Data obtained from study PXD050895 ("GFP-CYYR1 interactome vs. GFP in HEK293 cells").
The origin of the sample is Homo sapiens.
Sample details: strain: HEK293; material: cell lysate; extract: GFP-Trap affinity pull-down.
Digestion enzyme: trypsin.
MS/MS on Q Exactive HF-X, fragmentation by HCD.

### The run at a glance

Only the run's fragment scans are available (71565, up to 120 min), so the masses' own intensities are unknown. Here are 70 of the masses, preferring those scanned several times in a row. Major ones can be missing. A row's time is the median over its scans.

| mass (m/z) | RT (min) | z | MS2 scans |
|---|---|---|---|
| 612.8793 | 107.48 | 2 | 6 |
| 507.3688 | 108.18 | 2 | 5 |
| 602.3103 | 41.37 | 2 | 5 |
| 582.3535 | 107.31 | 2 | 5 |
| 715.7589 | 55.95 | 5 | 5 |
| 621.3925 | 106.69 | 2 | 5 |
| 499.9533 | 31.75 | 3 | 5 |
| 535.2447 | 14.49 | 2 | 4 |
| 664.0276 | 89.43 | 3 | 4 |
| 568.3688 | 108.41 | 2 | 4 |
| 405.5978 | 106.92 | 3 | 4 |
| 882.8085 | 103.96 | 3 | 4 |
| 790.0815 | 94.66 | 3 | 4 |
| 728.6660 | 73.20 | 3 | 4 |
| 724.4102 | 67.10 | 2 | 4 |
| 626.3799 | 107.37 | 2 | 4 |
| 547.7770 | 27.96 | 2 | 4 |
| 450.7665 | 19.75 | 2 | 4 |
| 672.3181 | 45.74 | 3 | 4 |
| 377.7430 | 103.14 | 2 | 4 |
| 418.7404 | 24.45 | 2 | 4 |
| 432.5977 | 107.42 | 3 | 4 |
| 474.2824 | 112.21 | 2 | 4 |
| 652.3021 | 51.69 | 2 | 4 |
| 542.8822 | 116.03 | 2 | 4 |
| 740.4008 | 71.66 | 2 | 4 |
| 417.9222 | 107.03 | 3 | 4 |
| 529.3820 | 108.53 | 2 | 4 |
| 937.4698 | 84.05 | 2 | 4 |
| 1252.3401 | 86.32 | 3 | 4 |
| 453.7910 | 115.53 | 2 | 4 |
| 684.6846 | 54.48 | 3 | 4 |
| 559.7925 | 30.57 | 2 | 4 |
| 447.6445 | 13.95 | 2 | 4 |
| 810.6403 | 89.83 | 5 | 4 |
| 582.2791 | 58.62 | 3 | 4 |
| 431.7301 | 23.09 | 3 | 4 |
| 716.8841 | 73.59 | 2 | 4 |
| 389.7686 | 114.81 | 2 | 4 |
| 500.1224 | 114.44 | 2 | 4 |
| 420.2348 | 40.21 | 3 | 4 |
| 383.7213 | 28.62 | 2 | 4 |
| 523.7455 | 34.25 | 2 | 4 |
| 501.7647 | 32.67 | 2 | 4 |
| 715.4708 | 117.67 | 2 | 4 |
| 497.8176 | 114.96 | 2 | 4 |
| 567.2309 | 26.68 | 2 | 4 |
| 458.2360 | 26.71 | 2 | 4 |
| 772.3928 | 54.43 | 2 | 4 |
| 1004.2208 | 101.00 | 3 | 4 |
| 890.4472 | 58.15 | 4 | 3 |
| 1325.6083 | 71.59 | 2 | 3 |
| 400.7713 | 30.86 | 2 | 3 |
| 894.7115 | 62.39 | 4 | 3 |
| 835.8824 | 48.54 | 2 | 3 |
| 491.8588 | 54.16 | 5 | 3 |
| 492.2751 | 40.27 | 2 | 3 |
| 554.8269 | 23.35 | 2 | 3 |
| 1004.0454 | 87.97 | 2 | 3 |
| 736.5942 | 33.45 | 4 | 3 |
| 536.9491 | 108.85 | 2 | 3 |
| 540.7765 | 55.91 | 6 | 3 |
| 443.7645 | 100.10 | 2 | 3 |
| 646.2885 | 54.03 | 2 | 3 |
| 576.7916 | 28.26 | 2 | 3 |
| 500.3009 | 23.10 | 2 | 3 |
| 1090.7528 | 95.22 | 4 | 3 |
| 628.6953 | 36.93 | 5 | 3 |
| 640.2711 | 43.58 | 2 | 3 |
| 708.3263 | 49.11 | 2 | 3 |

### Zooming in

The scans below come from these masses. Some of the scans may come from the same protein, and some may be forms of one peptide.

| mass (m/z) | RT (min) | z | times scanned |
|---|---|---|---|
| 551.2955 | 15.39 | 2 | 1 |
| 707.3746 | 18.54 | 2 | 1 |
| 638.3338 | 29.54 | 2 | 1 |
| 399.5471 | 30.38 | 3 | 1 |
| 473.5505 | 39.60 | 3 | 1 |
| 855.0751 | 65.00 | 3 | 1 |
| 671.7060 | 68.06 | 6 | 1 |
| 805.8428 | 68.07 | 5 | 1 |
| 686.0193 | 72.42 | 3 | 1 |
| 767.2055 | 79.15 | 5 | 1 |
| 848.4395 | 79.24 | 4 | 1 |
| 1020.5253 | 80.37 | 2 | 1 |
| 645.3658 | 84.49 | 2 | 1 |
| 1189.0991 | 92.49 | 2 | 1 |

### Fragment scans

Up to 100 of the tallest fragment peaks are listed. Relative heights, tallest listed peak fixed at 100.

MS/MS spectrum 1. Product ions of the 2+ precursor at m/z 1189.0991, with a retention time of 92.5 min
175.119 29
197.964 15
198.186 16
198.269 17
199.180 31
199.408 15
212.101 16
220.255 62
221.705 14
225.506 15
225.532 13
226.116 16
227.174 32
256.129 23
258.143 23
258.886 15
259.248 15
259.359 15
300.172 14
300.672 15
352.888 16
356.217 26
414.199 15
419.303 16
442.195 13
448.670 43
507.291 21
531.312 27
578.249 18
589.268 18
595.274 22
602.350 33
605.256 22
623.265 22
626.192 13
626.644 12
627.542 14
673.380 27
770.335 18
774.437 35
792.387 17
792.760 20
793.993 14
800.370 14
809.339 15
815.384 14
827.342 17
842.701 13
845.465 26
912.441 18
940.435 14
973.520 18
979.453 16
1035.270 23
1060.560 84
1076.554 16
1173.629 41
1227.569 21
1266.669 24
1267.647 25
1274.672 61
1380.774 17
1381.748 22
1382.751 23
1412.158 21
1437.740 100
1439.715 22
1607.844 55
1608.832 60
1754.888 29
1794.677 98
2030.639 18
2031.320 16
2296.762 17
Labelled peaks: 531.312 -> y5 | 602.350 -> y6 | 673.380 -> y7 | 774.437 -> y8 | 845.465 -> y9 | 973.520 -> y10 | 1060.560 -> y11 | 1173.629 -> y12 | 1274.672 -> y13 | 1437.740 -> y14 | 1607.844 -> y16 | 1754.888 -> y17 | 623.265 -> b6 | 770.335 -> b7 | 827.342 -> b8 | 940.435 -> b9 | 605.256 -> b6-H2O | 809.339 -> b8-H2O | 912.441 -> a9 | 258.143 -> int SGL
First choice: YSDSGLFGIYTISQATAAGDVIK
Estimated probability: 99%
Other possibilities: none
Protein: Cytochrome b-c1 complex subunit 2, mitochondrial (UQCRC2, P22695)

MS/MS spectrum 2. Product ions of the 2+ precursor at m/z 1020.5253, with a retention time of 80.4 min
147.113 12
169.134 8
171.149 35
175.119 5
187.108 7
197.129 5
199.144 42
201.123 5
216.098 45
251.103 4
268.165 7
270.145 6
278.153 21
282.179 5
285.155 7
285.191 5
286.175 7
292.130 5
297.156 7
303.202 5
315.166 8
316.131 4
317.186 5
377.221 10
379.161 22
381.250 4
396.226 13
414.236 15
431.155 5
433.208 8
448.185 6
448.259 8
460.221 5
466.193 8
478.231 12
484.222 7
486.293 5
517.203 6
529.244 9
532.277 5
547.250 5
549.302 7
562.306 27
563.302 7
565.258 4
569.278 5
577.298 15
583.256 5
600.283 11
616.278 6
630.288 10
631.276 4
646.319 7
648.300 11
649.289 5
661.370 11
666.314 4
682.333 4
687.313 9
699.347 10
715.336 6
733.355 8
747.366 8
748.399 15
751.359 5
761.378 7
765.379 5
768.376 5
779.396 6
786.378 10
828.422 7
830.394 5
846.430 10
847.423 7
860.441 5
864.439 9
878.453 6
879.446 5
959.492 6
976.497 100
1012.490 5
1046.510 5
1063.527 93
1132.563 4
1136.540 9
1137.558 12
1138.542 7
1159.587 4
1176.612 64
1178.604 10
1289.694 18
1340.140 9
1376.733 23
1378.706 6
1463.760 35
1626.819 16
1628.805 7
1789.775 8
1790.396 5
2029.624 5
Labelled peaks: 147.113 -> y1 | 278.153 -> y2 | 377.221 -> y3 | 448.259 -> y4 | 562.306 -> y5 | 661.370 -> y6 | 748.399 -> y7 | 879.446 -> y8 | 976.497 -> y9 | 1063.527 -> y10 | 1176.612 -> y11 | 1289.694 -> y12 | 1376.733 -> y13 | 1463.760 -> y14 | 1626.819 -> y15 | 199.144 -> b2 | 286.175 -> b3 | 414.236 -> b4 | 577.298 -> b5 | 751.359 -> b7 | 864.439 -> b8 | 1046.510 -> y10-NH3 | 1159.587 -> y11-NH3 | 268.165 -> b3-H2O | 396.226 -> b4-H2O | 646.319 -> b6-H2O | 733.355 -> b7-H2O | 846.430 -> b8-H2O | 847.423 -> b8-NH3 | 171.149 -> a2 | 549.302 -> a5 | 187.108 -> int VS | 201.123 -> int SL | 216.098 -> int SQ | 251.103 -> int YS | 285.155 -> int VNA | 292.130 -> int QY | 297.156 -> int VSQ-H2O | 315.166 -> int VSQ | 316.131 -> int SPM | 379.161 -> int SQY | 466.193 -> int SQYS | 478.231 -> int VSQY | 529.244 -> int PMSVN | 600.283 -> int PMSVNA
First choice: VVSQYSSLLSPMSVNAVMK
Estimated probability: 99%
Other possibilities: none
Protein: T-complex protein 1 subunit delta (CCT4, P50991)

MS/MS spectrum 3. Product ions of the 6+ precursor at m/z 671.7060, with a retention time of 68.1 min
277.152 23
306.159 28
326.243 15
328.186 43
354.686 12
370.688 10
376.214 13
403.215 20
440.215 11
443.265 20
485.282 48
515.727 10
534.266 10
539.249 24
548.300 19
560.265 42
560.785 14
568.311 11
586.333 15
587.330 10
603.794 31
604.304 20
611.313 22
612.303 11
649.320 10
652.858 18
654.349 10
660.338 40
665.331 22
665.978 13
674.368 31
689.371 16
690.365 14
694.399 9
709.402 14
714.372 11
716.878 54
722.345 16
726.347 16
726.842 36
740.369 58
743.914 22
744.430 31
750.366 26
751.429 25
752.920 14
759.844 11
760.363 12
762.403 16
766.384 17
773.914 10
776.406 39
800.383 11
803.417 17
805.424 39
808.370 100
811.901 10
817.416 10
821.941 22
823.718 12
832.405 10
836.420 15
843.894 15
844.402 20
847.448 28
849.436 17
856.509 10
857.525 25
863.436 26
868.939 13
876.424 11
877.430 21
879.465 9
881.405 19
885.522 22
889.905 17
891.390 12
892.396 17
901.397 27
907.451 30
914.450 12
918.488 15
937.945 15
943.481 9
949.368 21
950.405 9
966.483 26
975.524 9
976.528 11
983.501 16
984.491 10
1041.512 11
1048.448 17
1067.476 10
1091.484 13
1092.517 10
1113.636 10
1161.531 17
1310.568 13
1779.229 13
Labelled peaks: 740.369 -> y7 | 370.688 -> y7++ | 877.430 -> y8 | 603.794 -> y11++ | 660.338 -> y12++ | 716.878 -> y13++ | 821.941 -> y15++ | 548.300 -> y15+++ | 803.417 -> y23+++ | 326.243 -> b3 | 652.858 -> b12++ | 709.402 -> b13++ | 752.920 -> b14++ | 722.345 -> y7-H2O | 743.914 -> b14-H2O++
First choice: VLLLKEDHEGLGISITGGKEHGVPILISEIHPGQPADR
Estimated probability: 90%
Other possibilities: none
Protein: Golgi-associated PDZ and coiled-coil motif-containing protein (GOPC, Q9HD26)

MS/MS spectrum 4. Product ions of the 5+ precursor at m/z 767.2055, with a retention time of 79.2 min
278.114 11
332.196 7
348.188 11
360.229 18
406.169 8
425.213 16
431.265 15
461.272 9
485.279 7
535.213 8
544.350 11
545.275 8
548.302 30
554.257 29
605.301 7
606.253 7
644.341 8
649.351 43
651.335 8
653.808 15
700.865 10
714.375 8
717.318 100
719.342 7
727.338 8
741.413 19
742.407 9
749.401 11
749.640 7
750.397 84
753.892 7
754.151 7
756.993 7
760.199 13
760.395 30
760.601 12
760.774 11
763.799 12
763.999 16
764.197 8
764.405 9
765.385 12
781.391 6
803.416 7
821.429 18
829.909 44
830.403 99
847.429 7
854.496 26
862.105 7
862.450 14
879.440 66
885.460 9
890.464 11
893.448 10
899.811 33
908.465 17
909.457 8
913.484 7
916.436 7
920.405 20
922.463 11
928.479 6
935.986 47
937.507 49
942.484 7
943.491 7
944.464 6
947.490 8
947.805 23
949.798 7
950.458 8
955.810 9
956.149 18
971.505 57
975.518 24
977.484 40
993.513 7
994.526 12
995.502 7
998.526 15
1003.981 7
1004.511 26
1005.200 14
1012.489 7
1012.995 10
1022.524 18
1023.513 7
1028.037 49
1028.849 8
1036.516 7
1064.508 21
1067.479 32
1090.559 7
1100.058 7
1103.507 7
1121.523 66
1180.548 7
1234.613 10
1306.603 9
Labelled peaks: 348.188 -> y3 | 461.272 -> y4 | 548.302 -> y5 | 649.351 -> y6 | 750.397 -> y7 | 821.429 -> y8 | 908.465 -> y9 | 1022.524 -> y10 | 975.518 -> y18++ | 955.810 -> y26+++ | 993.513 -> y27+++ | 741.413 -> b7 | 854.496 -> b8 | 998.526 -> b18++ | 862.105 -> b23+++ | 899.811 -> b24+++ | 937.507 -> b25+++ | 1004.511 -> b27+++ | 803.416 -> y8-H2O | 890.464 -> y9-H2O | 1090.559 -> b20-H2O++ | 763.799 -> prec-NH3^5 | 763.999 -> prec-NH3^5 M+1 | 764.197 -> prec-NH3^5 M+2 | 764.405 -> prec-NH3^5 M+3 | 956.149 -> y26+++ M+1
First choice: ALEKGIEILTDMSRPVELSDRETLLNSATTSLNSK
Estimated probability: 90%
Other possibilities: none
Protein: T-complex protein 1 subunit delta (CCT4, P50991)
Likely interfering peptide: NYQEAKDAFLGSFLYEYSR (3+, m/z 767.70): 278.114 -> b2 | 406.169 -> b3 | 425.213 -> y3 | 535.213 -> b4 | 554.257 -> y4 | 606.253 -> b5 | 717.318 -> y5 | 830.403 -> y6 | 920.405 -> b8 | 1064.508 -> y8 | 1067.479 -> b9 | 1121.523 -> y9 | 1234.613 -> y10

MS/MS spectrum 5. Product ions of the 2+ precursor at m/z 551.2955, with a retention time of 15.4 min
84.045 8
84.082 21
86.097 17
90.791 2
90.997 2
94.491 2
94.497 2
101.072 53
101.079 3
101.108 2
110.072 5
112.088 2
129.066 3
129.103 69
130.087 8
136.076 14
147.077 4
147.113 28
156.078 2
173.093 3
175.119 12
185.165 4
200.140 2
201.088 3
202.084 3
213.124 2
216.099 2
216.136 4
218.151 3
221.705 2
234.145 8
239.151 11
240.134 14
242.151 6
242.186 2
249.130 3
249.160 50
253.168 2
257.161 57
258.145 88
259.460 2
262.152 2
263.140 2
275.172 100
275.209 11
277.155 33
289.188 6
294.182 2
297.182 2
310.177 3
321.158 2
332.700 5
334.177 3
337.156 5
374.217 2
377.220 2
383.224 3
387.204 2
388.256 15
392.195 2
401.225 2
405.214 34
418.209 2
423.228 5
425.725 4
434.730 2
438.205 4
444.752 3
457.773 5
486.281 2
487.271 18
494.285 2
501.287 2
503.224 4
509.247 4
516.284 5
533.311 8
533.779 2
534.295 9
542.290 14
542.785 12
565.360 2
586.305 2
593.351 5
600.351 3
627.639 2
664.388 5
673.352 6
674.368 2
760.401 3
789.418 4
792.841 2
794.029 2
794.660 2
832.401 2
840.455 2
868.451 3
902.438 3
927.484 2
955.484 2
Labelled peaks: 147.113 -> y1 | 234.145 -> y2 | 337.156 -> y3 | 438.205 -> y4 | 509.247 -> y5 | 832.401 -> y8 | 494.285 -> b4 | 593.351 -> b5 | 297.182 -> b5++ | 664.388 -> b6 | 332.700 -> b6++ | 383.224 -> b7++ | 868.451 -> b8 | 434.730 -> b8++ | 955.484 -> b9 | 129.103 -> y1-H2O | 130.087 -> y1-NH3 | 216.136 -> y2-H2O | 253.168 -> b2-NH3 | 374.217 -> b7-H2O++ | 425.725 -> b8-H2O++ | 565.360 -> a5 | 840.455 -> a8 | 927.484 -> a9 | 542.290 -> prec-H2O++ | 542.785 -> prec-NH3++ | 84.082 -> imm(K-NH3) | 86.097 -> imm(L/I) | 101.108 -> imm(K) | 110.072 -> imm(H) | 112.088 -> imm(R-NH3)
First choice: IRSHVATCSK
Estimated probability: 99%
Other possibilities: none
Protein: E3 ubiquitin-protein ligase RNF114 (RNF114, Q9Y508)

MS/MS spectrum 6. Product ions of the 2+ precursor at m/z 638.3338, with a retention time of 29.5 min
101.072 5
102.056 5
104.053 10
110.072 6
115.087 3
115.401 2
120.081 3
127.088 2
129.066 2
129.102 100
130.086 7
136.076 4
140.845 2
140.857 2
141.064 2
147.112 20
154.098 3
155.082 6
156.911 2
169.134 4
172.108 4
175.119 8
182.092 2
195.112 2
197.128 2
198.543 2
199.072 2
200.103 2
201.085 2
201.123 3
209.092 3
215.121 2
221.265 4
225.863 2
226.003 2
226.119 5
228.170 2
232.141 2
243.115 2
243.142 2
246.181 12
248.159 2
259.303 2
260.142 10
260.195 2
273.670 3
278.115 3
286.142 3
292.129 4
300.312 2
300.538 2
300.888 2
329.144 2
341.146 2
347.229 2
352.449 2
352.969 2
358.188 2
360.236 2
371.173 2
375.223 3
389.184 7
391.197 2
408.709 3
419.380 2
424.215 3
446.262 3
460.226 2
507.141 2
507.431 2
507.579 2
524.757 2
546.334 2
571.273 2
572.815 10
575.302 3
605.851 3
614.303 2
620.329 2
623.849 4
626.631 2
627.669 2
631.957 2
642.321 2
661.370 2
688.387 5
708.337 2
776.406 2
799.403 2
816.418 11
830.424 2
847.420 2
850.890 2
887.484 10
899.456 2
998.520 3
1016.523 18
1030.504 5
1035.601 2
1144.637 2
Labelled peaks: 147.112 -> y1 | 246.181 -> y2 | 375.223 -> y3 | 446.262 -> y4 | 575.302 -> y5 | 688.387 -> y6 | 887.484 -> y8 | 1016.523 -> y9 | 572.815 -> y10++ | 260.142 -> b2 | 389.184 -> b3 | 460.226 -> b4 | 129.102 -> y1-H2O | 130.086 -> y1-NH3 | 228.170 -> y2-H2O | 998.520 -> y9-H2O | 243.115 -> b2-NH3 | 371.173 -> b3-H2O | 329.144 -> int EAQ | 101.072 -> imm(Q) | 102.056 -> imm(E) | 104.053 -> imm(M)
First choice: MKEAQLEAEVK
Estimated probability: 99%
Other possibilities: none
Protein: Golgi-associated PDZ and coiled-coil motif-containing protein (GOPC, Q9HD26)

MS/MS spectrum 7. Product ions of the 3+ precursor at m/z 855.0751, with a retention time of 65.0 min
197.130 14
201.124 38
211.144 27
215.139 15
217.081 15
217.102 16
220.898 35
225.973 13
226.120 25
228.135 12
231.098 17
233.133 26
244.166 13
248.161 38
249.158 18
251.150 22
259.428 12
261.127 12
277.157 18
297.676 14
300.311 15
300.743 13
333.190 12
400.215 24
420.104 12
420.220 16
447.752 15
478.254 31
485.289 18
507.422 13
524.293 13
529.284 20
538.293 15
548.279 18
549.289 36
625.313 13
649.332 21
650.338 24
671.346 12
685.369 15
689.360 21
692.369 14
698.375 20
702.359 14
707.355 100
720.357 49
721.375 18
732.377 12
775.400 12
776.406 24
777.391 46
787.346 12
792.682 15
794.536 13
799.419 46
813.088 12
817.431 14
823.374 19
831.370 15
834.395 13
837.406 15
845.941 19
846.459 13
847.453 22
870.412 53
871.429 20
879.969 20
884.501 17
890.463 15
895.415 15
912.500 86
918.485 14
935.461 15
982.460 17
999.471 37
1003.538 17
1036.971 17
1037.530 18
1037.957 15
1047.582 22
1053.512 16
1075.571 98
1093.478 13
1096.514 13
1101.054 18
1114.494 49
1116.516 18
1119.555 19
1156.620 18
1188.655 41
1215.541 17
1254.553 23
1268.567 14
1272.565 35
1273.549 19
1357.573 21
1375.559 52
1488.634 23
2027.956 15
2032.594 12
Labelled peaks: 248.161 -> y2 | 478.254 -> y4 | 549.289 -> y5 | 650.338 -> y6 | 707.355 -> y7 | 870.412 -> y8 | 999.471 -> y9 | 1114.494 -> y10 | 1215.541 -> y11 | 1272.565 -> y12 | 1375.559 -> y13 | 1488.634 -> y14 | 698.375 -> b5 | 799.419 -> b6 | 400.215 -> b6++ | 912.500 -> b7 | 1075.571 -> b8 | 538.293 -> b8++ | 1188.655 -> b9 | 689.360 -> y7-H2O | 1254.553 -> y12-H2O | 1357.573 -> y13-H2O | 447.752 -> b7-H2O++ | 529.284 -> b8-H2O++ | 1047.582 -> a8 | 197.130 -> int TL-H2O | 215.139 -> int TL | 217.081 -> int TD | 217.102 -> int LC | 231.098 -> int TE | 249.158 -> int LY-CO | 277.157 -> int LY
First choice: LRQWNTLYLCGTDEYGTATETK
Estimated probability: 99%
Other possibilities: none
Protein: Methionine--tRNA ligase, cytoplasmic (MARS1, P56192)

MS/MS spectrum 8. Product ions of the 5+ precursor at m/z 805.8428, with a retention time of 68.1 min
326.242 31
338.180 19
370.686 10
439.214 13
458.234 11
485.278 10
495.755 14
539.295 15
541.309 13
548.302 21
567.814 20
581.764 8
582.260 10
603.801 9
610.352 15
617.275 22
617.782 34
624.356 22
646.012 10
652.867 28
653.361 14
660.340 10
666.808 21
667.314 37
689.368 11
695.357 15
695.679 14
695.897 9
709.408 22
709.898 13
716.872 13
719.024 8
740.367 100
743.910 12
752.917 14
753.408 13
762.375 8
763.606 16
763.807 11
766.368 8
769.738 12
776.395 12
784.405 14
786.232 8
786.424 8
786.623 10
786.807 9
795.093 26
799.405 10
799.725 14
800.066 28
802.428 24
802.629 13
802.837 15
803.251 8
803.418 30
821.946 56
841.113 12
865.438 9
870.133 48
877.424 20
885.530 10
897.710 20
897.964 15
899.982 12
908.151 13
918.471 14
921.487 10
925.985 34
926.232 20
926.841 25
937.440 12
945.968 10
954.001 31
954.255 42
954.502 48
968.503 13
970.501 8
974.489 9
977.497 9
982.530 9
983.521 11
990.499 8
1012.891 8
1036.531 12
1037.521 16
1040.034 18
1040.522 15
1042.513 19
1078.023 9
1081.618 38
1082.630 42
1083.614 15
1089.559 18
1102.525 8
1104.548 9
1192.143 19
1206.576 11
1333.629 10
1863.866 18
The same neutral mass as scan 3, at another charge and at about the same time. The peaks in common include scan 3's y7++, y8, y11++, y12++, y13++, y15++, y15+++ and y23+++.
Labelled peaks: 458.234 -> y4 | 740.367 -> y7 | 370.686 -> y7++ | 877.424 -> y8 | 439.214 -> y8++ | 990.499 -> y9 | 495.755 -> y9++ | 1206.576 -> y11 | 603.801 -> y11++ | 660.340 -> y12++ | 716.872 -> y13++ | 821.946 -> y15++ | 548.302 -> y15+++ | 899.982 -> y17++ | 968.503 -> y18++ | 646.012 -> y18+++ | 769.738 -> y22+++ | 803.418 -> y23+++ | 841.113 -> y24+++ | 870.133 -> y25+++ | 926.841 -> y27+++ | 983.521 -> y29+++ | 326.242 -> b3 | 539.295 -> b9++ | 567.814 -> b10++ | 624.356 -> b11++ | 652.867 -> b12++ | 709.408 -> b13++ | 752.917 -> b14++ | 1192.143 -> b23++ | 795.093 -> b23+++ | 1102.525 -> y10-NH3 | 743.910 -> b14-H2O++ | 802.428 -> prec-NH3^5 | 802.629 -> prec-NH3^5 M+1 | 802.837 -> prec-NH3^5 M+2
First choice: VLLLKEDHEGLGISITGGKEHGVPILISEIHPGQPADR
Estimated probability: 99%
Other possibilities: none
Protein: Golgi-associated PDZ and coiled-coil motif-containing protein (GOPC, Q9HD26)

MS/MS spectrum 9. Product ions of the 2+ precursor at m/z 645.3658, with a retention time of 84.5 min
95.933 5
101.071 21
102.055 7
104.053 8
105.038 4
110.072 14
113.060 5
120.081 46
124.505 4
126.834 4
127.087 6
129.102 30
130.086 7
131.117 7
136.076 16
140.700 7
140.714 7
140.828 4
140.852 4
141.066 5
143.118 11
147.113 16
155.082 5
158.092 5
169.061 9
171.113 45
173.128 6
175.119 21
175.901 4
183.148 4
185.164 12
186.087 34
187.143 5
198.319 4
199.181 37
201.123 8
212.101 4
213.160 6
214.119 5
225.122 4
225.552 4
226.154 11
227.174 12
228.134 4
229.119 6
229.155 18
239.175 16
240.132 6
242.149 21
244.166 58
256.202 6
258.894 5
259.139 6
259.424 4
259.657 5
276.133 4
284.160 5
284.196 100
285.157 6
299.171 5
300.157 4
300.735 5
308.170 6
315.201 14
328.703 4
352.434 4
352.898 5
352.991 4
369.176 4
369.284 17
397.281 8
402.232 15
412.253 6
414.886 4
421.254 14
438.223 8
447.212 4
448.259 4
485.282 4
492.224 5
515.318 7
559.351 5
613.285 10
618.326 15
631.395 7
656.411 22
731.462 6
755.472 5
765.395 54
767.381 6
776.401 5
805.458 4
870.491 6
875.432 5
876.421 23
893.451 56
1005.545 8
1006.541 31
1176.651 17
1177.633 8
Labelled peaks: 147.113 -> y1 | 244.166 -> y2 | 315.201 -> y3 | 402.232 -> y4 | 515.318 -> y5 | 618.326 -> y6 | 765.395 -> y7 | 893.451 -> y8 | 1006.541 -> y9 | 1176.651 -> y11 | 171.113 -> b2 | 284.196 -> b3 | 397.281 -> b4 | 129.102 -> y1-H2O | 130.086 -> y1-NH3 | 226.154 -> y2-H2O | 876.421 -> y8-NH3 | 438.223 -> y8-H2O++ | 870.491 -> b8-H2O | 143.118 -> a2 | 256.202 -> a3 | 369.284 -> a4 | 173.128 -> int LS-CO | 199.181 -> int LI-CO | 201.123 -> int LS | 227.174 -> int LI | 242.149 -> int IQ | 276.133 -> int QF | 412.253 -> int GLIQ | 492.224 -> int IQFC | 101.071 -> imm(Q) | 120.081 -> imm(F)
First choice: IGLIQFCLSAPK
Estimated probability: 99%
Other possibilities: none
Protein: T-complex protein 1 subunit delta (CCT4, P50991)

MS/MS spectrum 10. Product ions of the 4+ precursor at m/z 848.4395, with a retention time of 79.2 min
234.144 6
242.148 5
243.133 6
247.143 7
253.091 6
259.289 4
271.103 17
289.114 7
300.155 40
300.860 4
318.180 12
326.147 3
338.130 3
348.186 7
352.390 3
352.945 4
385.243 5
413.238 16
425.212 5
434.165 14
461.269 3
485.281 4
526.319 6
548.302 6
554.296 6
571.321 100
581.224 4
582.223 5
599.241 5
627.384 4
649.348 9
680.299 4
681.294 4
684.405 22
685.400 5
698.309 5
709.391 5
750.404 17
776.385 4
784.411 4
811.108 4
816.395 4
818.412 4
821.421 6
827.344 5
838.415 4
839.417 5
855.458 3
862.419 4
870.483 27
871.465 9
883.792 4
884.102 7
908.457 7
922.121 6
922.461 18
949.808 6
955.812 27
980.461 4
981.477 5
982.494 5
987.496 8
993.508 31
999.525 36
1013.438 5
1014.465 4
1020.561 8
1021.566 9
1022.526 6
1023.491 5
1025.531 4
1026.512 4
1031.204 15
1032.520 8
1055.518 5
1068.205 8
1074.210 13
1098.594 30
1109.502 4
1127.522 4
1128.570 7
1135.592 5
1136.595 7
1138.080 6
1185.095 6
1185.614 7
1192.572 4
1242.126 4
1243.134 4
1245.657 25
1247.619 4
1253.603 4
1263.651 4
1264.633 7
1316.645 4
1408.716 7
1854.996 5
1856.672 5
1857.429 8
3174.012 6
Relative to scan 4, the neutral mass is about 441.26 Da lighter. Shared peaks include that scan's y5, y6, y7, y8, y9, y10, y26+++ and y27+++. Shifted by that mass: scan 4's b7 to 300.155 (b3 here), b8 to 413.238 (b4 here).
Labelled peaks: 234.144 -> y2 | 348.186 -> y3 | 461.269 -> y4 | 548.302 -> y5 | 649.348 -> y6 | 750.404 -> y7 | 821.421 -> y8 | 908.457 -> y9 | 1022.526 -> y10 | 1135.592 -> y11 | 1138.080 -> y21++ | 811.108 -> y22+++ | 883.792 -> y24+++ | 922.121 -> y25+++ | 955.812 -> y26+++ | 993.508 -> y27+++ | 1031.204 -> y28+++ | 1074.210 -> y29+++ | 300.155 -> b3 | 413.238 -> b4 | 526.319 -> b5 | 1128.570 -> b20++ | 1185.095 -> b21++ | 1242.126 -> b22++ | 1316.645 -> y24-NH3++ | 385.243 -> a4 | 922.461 -> y25+++ M+1 | 1136.595 -> y11 M+1
First choice: GIEILTDMSRPVELSDRETLLNSATTSLNSK
Estimated probability: 99%
Other possibilities: none
Protein: T-complex protein 1 subunit delta (CCT4, P50991)
Likely interfering peptide: NSSYFVEWIPNNVK (2+, m/z 848.92): 289.114 -> b3 | 571.321 -> y5 | 599.241 -> b5 | 698.309 -> b6 | 870.483 -> y7 | 999.525 -> y8 | 1013.438 -> b8 | 1098.594 -> y9 | 1245.657 -> y10 | 1408.716 -> y11

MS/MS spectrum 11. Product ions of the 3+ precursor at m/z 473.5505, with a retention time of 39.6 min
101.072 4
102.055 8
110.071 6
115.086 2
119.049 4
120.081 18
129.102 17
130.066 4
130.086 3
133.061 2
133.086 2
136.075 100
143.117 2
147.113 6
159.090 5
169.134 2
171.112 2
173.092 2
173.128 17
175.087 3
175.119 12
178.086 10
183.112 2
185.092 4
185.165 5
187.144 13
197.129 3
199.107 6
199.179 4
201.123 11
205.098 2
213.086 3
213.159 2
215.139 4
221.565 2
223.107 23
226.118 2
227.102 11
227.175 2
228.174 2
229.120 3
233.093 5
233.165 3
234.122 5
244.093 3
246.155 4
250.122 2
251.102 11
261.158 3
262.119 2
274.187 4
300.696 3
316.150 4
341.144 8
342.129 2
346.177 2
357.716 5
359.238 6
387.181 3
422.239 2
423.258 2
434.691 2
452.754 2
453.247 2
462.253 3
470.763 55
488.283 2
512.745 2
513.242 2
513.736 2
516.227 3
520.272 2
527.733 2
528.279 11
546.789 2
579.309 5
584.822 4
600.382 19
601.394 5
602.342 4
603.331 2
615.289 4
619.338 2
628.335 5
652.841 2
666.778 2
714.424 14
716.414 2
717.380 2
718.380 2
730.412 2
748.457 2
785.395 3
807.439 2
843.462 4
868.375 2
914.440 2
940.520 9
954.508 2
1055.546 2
Labelled peaks: 147.113 -> y1 | 250.122 -> y2 | 387.181 -> y3 | 516.227 -> y4 | 615.289 -> y5 | 785.395 -> y7 | 914.440 -> y8 | 262.119 -> b2 | 129.102 -> y1-H2O | 130.086 -> y1-NH3 | 233.093 -> y2-NH3 | 512.745 -> y9-H2O++ | 513.242 -> y9-NH3++ | 234.122 -> a2 | 101.072 -> imm(Q) | 102.055 -> imm(E) | 110.071 -> imm(H) | 120.081 -> imm(F)
First choice: NFDQEGLVEHCK
Estimated probability: 90%
Other possibilities: none
Protein: E3 ubiquitin-protein ligase RNF114 (RNF114, Q9Y508)

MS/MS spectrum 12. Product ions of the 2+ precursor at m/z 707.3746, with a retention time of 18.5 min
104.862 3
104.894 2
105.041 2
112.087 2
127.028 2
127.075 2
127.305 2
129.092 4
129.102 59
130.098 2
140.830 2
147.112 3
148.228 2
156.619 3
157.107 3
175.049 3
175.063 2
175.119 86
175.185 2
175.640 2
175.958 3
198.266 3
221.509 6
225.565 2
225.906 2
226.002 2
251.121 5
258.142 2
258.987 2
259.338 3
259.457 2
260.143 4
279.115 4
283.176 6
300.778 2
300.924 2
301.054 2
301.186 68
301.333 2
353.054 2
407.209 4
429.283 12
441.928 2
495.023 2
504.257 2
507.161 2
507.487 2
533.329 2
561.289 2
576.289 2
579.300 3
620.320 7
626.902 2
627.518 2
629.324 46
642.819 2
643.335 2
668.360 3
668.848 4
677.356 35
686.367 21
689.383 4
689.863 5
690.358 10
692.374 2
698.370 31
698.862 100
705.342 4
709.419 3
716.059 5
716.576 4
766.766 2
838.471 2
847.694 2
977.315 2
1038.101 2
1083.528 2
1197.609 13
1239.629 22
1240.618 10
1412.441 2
Labelled peaks: 175.119 -> y1 | 709.419 -> y5 | 838.471 -> y6 | 576.289 -> b5 | 1083.528 -> b9 | 1239.629 -> b10 | 620.320 -> b10++ | 157.107 -> y1-H2O | 698.370 -> prec-H2O++ | 698.862 -> prec-NH3++ | 112.087 -> imm(R-NH3)
First choice: SANFREHIQRR
Estimated probability: 80%
Other possibilities: none
Protein: E3 ubiquitin-protein ligase RNF114 (RNF114, Q9Y508), if the peptide is right

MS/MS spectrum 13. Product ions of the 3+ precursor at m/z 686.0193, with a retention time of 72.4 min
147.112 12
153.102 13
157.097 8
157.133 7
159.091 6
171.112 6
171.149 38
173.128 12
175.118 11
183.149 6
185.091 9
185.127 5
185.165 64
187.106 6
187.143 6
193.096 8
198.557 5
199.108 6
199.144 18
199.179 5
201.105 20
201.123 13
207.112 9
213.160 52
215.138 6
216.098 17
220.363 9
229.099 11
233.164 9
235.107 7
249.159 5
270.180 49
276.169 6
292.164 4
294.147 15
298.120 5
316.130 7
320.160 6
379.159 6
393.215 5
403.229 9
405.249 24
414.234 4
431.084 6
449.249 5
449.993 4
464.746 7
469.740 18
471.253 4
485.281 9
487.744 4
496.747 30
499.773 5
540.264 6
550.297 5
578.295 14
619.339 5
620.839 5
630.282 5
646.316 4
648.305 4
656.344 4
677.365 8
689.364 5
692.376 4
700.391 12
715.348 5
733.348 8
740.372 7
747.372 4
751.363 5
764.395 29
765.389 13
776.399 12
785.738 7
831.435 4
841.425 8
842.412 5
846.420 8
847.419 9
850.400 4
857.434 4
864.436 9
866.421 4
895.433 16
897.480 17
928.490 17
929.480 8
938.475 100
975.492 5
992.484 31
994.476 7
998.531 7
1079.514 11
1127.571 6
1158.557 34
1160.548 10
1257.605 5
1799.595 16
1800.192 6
Compared with scan 2, this peptide measures about 16.00 Da heavier. The peaks in common include that scan's b2, b4, b7, b8 and y1. Moved by the same mass: scan 2's y2 to 294.147, y3 to 393.215, y5 to 578.295, y6 to 677.365, y7 to 764.395.
Labelled peaks: 147.112 -> y1 | 294.147 -> y2 | 393.215 -> y3 | 578.295 -> y5 | 677.365 -> y6 | 764.395 -> y7 | 895.433 -> y8 | 992.484 -> y9 | 496.747 -> y9++ | 1079.514 -> y10 | 540.264 -> y10++ | 740.372 -> y14++ | 199.144 -> b2 | 414.234 -> b4 | 751.363 -> b7 | 864.436 -> b8 | 747.372 -> y7-NH3 | 831.435 -> y8-CH4SO | 928.490 -> y9-CH4SO | 464.746 -> y9-CH4SO++ | 487.744 -> y9-H2O++ | 646.316 -> b6-H2O | 733.348 -> b7-H2O | 847.419 -> b8-NH3 | 171.149 -> a2 | 298.120 -> int SPM-H2O | 316.130 -> int SPM | 379.159 -> int SQY
First choice: VVSQYSSLLSPMSVNAVM(+15.99)K
Estimated probability: 99%
Other possibilities: none
Protein: T-complex protein 1 subunit delta (CCT4, P50991)
Likely interfering peptide: IVGYPTSFMSLR (2+, m/z 685.86): 175.118 -> y1 | 213.160 -> b2 | 270.180 -> b3 | 841.425 -> y7 | 938.475 -> y8 | 1158.557 -> y10

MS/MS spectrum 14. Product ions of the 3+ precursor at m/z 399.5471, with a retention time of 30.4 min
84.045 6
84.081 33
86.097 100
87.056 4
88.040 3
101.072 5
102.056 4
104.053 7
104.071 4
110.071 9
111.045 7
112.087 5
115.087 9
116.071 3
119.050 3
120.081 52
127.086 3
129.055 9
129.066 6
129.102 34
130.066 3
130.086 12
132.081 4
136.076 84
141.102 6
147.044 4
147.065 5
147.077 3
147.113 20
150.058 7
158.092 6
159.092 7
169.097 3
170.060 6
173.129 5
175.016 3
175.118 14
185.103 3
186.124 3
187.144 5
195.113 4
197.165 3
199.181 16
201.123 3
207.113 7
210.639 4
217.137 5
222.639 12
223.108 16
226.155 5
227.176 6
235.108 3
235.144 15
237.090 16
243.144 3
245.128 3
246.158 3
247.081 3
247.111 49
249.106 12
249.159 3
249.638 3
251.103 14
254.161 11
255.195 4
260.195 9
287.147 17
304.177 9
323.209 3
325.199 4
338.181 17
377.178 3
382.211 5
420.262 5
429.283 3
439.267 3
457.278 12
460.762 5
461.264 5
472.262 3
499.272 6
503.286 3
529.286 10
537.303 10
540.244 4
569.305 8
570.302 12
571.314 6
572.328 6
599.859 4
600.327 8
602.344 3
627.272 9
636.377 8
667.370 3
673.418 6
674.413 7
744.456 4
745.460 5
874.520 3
Labelled peaks: 175.118 -> y1 | 338.181 -> y2 | 540.244 -> y4 | 627.272 -> y5 | 186.124 -> b2 | 457.278 -> b5 | 158.092 -> y1-NH3 | 169.097 -> b2-NH3 | 439.267 -> b5-H2O | 429.283 -> a5 | 84.081 -> imm(K-NH3) | 86.097 -> imm(L/I) | 88.040 -> imm(D) | 112.087 -> imm(R-NH3) | 136.076 -> imm(Y)
First choice: KGTGLLSSDYR
Estimated probability: 99%
Other possibilities: none
Protein: Zinc finger CCCH-type antiviral protein 1 (ZC3HAV1, Q7Z2W4)

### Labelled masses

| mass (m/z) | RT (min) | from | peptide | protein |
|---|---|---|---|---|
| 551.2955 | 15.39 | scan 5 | IRSHVATCSK | RNF114 |
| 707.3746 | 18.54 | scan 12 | SANFREHIQRR (uncertain) | RNF114, if the peptide is right |
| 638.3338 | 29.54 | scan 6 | MKEAQLEAEVK | GOPC |
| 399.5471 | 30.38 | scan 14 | KGTGLLSSDYR | ZC3HAV1 |
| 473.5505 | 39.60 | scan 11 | NFDQEGLVEHCK | RNF114 |
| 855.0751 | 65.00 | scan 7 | LRQWNTLYLCGTDEYGTATETK | MARS1 |
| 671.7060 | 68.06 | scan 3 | VLLLKEDHEGLGISITGGKEHGVPILISEIHPGQPADR | GOPC |
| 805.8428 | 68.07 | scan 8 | VLLLKEDHEGLGISITGGKEHGVPILISEIHPGQPADR | GOPC |
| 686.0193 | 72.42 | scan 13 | VVSQYSSLLSPMSVNAVM(+15.99)K | CCT4 |
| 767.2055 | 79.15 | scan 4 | ALEKGIEILTDMSRPVELSDRETLLNSATTSLNSK | CCT4 |
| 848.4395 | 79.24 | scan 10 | GIEILTDMSRPVELSDRETLLNSATTSLNSK | CCT4 |
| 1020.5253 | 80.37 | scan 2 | VVSQYSSLLSPMSVNAVMK | CCT4 |
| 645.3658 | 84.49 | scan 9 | IGLIQFCLSAPK | CCT4 |
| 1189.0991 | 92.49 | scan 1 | YSDSGLFGIYTISQATAAGDVIK | UQCRC2 |

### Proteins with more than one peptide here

- Scans 2, 4, 9, 10 and 13: 4 peptides of T-complex protein 1 subunit delta (CCT4, P50991). These scans cover residues 140-193 and 246-257 of its 539 residues.
- Scans 3, 6 and 8: 2 peptides of Golgi-associated PDZ and coiled-coil motif-containing protein (GOPC, Q9HD26). These scans cover residues 170-180 and 289-326 of its 462 residues.
- Scans 5 and 11: 2 peptides of E3 ubiquitin-protein ligase RNF114 (RNF114, Q9Y508). These scans cover residues 103-112 and 150-161 of its 228 residues. Scan 12 may belong here too.